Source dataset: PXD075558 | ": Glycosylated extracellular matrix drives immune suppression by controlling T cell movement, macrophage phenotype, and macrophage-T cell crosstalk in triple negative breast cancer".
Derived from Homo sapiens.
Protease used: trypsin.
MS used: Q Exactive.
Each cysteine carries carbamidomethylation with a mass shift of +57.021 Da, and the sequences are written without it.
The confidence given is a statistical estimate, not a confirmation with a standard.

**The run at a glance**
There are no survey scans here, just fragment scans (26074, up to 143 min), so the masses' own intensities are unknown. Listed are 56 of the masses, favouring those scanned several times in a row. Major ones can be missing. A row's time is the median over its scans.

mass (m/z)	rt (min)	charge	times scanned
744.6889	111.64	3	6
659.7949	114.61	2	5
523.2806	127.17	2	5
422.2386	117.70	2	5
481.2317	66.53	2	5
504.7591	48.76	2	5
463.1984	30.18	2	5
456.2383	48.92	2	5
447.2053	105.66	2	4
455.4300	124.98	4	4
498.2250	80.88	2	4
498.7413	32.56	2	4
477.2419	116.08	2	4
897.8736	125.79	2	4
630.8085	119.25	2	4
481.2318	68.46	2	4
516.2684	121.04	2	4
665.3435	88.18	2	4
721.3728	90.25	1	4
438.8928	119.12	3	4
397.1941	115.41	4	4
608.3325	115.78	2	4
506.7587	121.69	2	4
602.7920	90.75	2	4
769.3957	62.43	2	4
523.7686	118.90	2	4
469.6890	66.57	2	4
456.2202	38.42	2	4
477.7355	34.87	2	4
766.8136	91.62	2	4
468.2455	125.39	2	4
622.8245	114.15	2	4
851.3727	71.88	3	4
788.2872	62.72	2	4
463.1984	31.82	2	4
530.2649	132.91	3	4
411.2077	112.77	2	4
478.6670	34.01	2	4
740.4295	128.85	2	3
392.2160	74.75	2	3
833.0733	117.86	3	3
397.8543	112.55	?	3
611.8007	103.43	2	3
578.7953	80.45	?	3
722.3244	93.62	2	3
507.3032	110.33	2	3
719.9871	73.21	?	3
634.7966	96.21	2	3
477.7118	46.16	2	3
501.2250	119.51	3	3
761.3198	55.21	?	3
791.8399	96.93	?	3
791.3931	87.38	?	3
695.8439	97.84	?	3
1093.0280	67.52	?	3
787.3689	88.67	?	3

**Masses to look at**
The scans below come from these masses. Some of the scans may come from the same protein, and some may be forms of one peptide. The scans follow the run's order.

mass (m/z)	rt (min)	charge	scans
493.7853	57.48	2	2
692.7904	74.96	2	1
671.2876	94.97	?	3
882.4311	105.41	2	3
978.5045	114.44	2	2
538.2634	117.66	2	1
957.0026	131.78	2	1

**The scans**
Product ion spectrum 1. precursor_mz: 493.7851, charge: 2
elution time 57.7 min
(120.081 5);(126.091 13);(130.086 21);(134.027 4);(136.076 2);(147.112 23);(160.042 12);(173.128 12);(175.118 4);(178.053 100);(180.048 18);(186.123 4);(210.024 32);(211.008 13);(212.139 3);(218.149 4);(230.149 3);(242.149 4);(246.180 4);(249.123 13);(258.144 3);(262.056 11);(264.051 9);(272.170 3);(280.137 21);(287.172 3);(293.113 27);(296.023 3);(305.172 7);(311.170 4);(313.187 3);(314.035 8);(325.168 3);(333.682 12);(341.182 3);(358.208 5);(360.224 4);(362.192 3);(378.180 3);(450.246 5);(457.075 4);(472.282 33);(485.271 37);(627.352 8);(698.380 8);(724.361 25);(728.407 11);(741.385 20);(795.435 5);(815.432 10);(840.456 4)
Marked peaks:
| m/z | ion |
|---|---|
| 130.086 | y1-NH3+ |
| 147.112 | y1+ |
| 218.149 | y2+ |
| 305.172 | b6-H2O++ |
| 341.182 | b7-NH3++ |
| 360.224 | y4+ |
| 485.271 | b4+ |
| 698.380 | b7+ |
| 840.456 | b9+ |
Call: QKDLAAAAAK
Estimated confidence: moderate, 80%
Other possibilities: something unlisted - very low, 20%
Source protein: Outer dynein arm-docking complex subunit 1 (ODAD1, Q96M63), if the peptide is right

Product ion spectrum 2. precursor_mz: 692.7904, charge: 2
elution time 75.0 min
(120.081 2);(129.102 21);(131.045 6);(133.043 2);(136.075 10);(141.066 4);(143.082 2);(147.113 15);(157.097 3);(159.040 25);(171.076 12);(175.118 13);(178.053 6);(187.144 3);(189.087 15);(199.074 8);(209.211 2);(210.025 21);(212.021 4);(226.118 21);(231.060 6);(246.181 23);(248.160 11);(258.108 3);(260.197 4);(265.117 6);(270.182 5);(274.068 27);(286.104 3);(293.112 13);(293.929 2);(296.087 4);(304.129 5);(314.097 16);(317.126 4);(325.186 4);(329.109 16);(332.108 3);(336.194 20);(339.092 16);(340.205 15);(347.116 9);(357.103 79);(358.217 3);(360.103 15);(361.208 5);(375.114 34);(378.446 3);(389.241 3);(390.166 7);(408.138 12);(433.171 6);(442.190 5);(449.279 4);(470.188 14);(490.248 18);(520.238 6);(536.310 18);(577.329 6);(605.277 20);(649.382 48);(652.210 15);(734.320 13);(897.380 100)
Marked peaks:
| m/z | ion |
|---|---|
| 129.102 | y1-H2O+ |
| 131.045 | a1+ |
| 136.075 | Imm-Y |
| 147.113 | y1+ |
| 159.040 | b1+ |
| 246.181 | y2+ |
| 265.117 | int(YE-CO) |
| 274.068 | b2+ |
| 293.112 | int(YE) |
| 347.116 | a3+ |
| 357.103 | b3-H2O+ |
| 360.103 | int(DED) |
| 361.208 | y3+ |
| 375.114 | b3+ |
| 408.138 | int(YED) |
| 470.188 | b4-H2O+ |
| 490.248 | y4+ |
| 605.277 | y5+ |
| 734.320 | y6+ |
| 897.380 | y7+ |
Call: (carb)-DDTIYEDEDVK
Estimated confidence: high, 85%
Other possibilities: something unlisted - very low, 15%
Source protein: Cytochrome b-c1 complex subunit 7 (UQCRB, P14927)

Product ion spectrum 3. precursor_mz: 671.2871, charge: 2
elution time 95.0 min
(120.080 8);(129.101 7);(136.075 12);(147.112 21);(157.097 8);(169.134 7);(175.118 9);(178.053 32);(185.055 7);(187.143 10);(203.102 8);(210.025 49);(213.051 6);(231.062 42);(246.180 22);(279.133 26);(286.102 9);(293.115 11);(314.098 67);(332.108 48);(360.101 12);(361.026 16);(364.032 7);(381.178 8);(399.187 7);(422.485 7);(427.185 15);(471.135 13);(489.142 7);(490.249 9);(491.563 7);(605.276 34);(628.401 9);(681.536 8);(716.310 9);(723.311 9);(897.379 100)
Against scan 2, the neutral mass is about 43.01 Da lighter. Shared peaks include that scan's y1+, y2+, y4+, y5+ and y7+. Shifted by that mass: that scan's b2+ to 231.062, b3+ to 332.108.
Marked peaks:
| m/z | ion |
|---|---|
| 129.101 | y1-H2O+ |
| 136.075 | Imm-Y |
| 147.112 | y1+ |
| 213.051 | b2-H2O+ |
| 231.062 | b2+ |
| 246.180 | y2+ |
| 293.115 | int(YE) |
| 314.098 | b3-H2O+ |
| 332.108 | b3+ |
| 360.101 | int(DED) |
| 427.185 | b4-H2O+ |
| 489.142 | int(EDED) |
| 490.249 | y4+ |
| 605.276 | y5+ |
| 716.310 | y6-H2O+ |
| 897.379 | y7+ |
Call: DDTIYEDEDVK
Estimated confidence: very high, 99%
Source protein: Cytochrome b-c1 complex subunit 7 (UQCRB, P14927)

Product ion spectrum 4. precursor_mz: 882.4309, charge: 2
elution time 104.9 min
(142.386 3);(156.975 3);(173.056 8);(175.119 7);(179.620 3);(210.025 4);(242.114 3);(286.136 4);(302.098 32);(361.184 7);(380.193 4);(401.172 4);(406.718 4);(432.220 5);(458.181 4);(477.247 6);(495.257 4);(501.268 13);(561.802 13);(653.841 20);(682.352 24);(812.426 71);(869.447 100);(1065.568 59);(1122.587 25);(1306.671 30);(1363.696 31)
Marked peaks:
| m/z | ion |
|---|---|
| 173.056 | b2+ |
| 175.119 | y1+ |
| 242.114 | int(GPS) |
| 302.098 | b3+ |
| 361.184 | y3+ |
| 432.220 | y4+ |
| 495.257 | int(PSGPVG) |
| 561.802 | y12++ |
| 653.841 | y14++ |
| 682.352 | y15++ |
| 812.426 | y8+ |
| 869.447 | y9+ |
| 1065.568 | y11+ |
| 1122.587 | y12+ |
| 1306.671 | y14+ |
| 1363.696 | y15+ |
Call: DGEVGPSGPVGPP(ox)GLAGER
Estimated confidence: moderate, 70%
Other possibilities: something unlisted - very low, 30%
Source protein: Collagen alpha-2(V) chain (COL5A2, P05997), if the peptide is right

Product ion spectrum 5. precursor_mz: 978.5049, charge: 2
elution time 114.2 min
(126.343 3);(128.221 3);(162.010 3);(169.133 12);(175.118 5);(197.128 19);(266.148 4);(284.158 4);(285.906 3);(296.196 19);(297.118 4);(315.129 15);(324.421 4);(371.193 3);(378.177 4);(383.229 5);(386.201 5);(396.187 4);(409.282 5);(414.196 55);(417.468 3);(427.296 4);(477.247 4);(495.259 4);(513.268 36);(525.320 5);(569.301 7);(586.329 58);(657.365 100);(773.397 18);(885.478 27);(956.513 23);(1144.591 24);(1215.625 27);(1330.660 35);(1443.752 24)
Marked peaks:
| m/z | ion |
|---|---|
| 169.133 | int(PV-CO) |
| 175.118 | y1+ |
| 197.128 | int(PV) |
| 266.148 | int(SPV-H2O) |
| 284.158 | int(SPV) |
| 296.196 | int(PVV) |
| 297.118 | b3-H2O+ |
| 315.129 | b3+ |
| 371.193 | int(AIDA) |
| 383.229 | int(SPVV) |
| 386.201 | a4+ |
| 396.187 | b4-H2O+ |
| 409.282 | int(PVVI) |
| 414.196 | b4+ |
| 495.259 | b5-H2O+ |
| 513.268 | b5+ |
| 569.301 | y5-NH3+ |
| 586.329 | y5+ |
| 657.365 | y6+ |
| 885.478 | y8+ |
| 956.513 | y9+ |
| 1144.591 | y11+ |
| 1215.625 | y12+ |
| 1330.660 | y13+ |
| 1443.752 | y14+ |
Call: (carb)-SSPVVIDASTAIDAPSNLR
Estimated confidence: high, 90%
Source protein: Fibronectin (FN1, P02751)

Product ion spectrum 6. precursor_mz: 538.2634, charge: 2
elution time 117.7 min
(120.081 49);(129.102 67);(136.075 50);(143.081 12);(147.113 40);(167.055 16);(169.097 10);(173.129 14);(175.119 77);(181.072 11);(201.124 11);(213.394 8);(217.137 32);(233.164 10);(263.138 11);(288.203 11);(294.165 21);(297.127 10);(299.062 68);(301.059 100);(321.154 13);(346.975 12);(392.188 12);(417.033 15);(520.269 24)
Marked peaks: -
Call: no reliable match

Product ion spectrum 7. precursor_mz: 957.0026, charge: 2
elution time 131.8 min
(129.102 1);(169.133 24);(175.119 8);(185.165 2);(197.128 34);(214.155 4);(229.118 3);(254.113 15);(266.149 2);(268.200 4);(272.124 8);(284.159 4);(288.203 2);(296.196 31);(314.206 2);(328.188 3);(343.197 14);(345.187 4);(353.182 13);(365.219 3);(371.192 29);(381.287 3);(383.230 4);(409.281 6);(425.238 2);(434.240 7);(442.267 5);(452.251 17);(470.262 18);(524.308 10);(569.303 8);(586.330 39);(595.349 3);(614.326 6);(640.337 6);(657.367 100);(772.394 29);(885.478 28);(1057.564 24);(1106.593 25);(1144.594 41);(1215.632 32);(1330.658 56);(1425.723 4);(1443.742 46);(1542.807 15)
Compared with scan 5, the neutral mass is about 43.00 Da lighter. Recurring here: that scan's y1+, y5+, y6+, y8+, y11+, y12+, y13+ and y14+. Moved by the same mass: scan 5's b3+ to 272.124, b4+ to 371.192, b5+ to 470.262.
Marked peaks:
| m/z | ion |
|---|---|
| 169.133 | int(PV-CO) |
| 175.119 | y1+ |
| 197.128 | int(PV) |
| 229.118 | int(ID) |
| 254.113 | b3-H2O+ |
| 266.149 | int(SPV-H2O) |
| 272.124 | b3+ |
| 284.159 | int(SPV) |
| 288.203 | y2+ |
| 296.196 | int(PVV) |
| 328.188 | int(VID) |
| 343.197 | a4+ |
| 353.182 | b4-H2O+ |
| 371.192 | b4+ |
| 383.230 | int(SPVV) |
| 409.281 | int(PVVI) |
| 442.267 | a5+ |
| 452.251 | b5-H2O+ |
| 470.262 | b5+ |
| 524.308 | int(PVVID) |
| 569.303 | y5-NH3+ |
| 586.330 | y5+ |
| 595.349 | int(PVVIDA) |
| 640.337 | y6-NH3+ |
| 657.367 | y6+ |
| 772.394 | y7+ |
| 885.478 | y8+ |
| 1057.564 | y10+ |
| 1144.594 | y11+ |
| 1215.632 | y12+ |
| 1330.658 | y13+ |
| 1425.723 | y14-H2O+ |
| 1443.742 | y14+ |
| 1542.807 | y15+ |
Call: SSPVVIDASTAIDAPSNLR
Estimated confidence: very high, 99%
Source protein: Fibronectin (FN1, P02751)

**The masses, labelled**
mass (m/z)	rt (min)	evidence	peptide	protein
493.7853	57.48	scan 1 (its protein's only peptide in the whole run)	QKDLAAAAAK (uncertain)	ODAD1, if the peptide is right (rests on one peptide)
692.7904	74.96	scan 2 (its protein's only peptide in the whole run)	(carb)-DDTIYEDEDVK	UQCRB (rests on one peptide)
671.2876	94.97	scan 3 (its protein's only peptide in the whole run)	DDTIYEDEDVK	UQCRB (rests on one peptide)
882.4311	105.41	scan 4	DGEVGPSGPVGPP(ox)GLAGER (uncertain)	COL5A2, if the peptide is right
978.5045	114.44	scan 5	(carb)-SSPVVIDASTAIDAPSNLR	FN1
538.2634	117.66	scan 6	unassigned	-
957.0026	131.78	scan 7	SSPVVIDASTAIDAPSNLR	FN1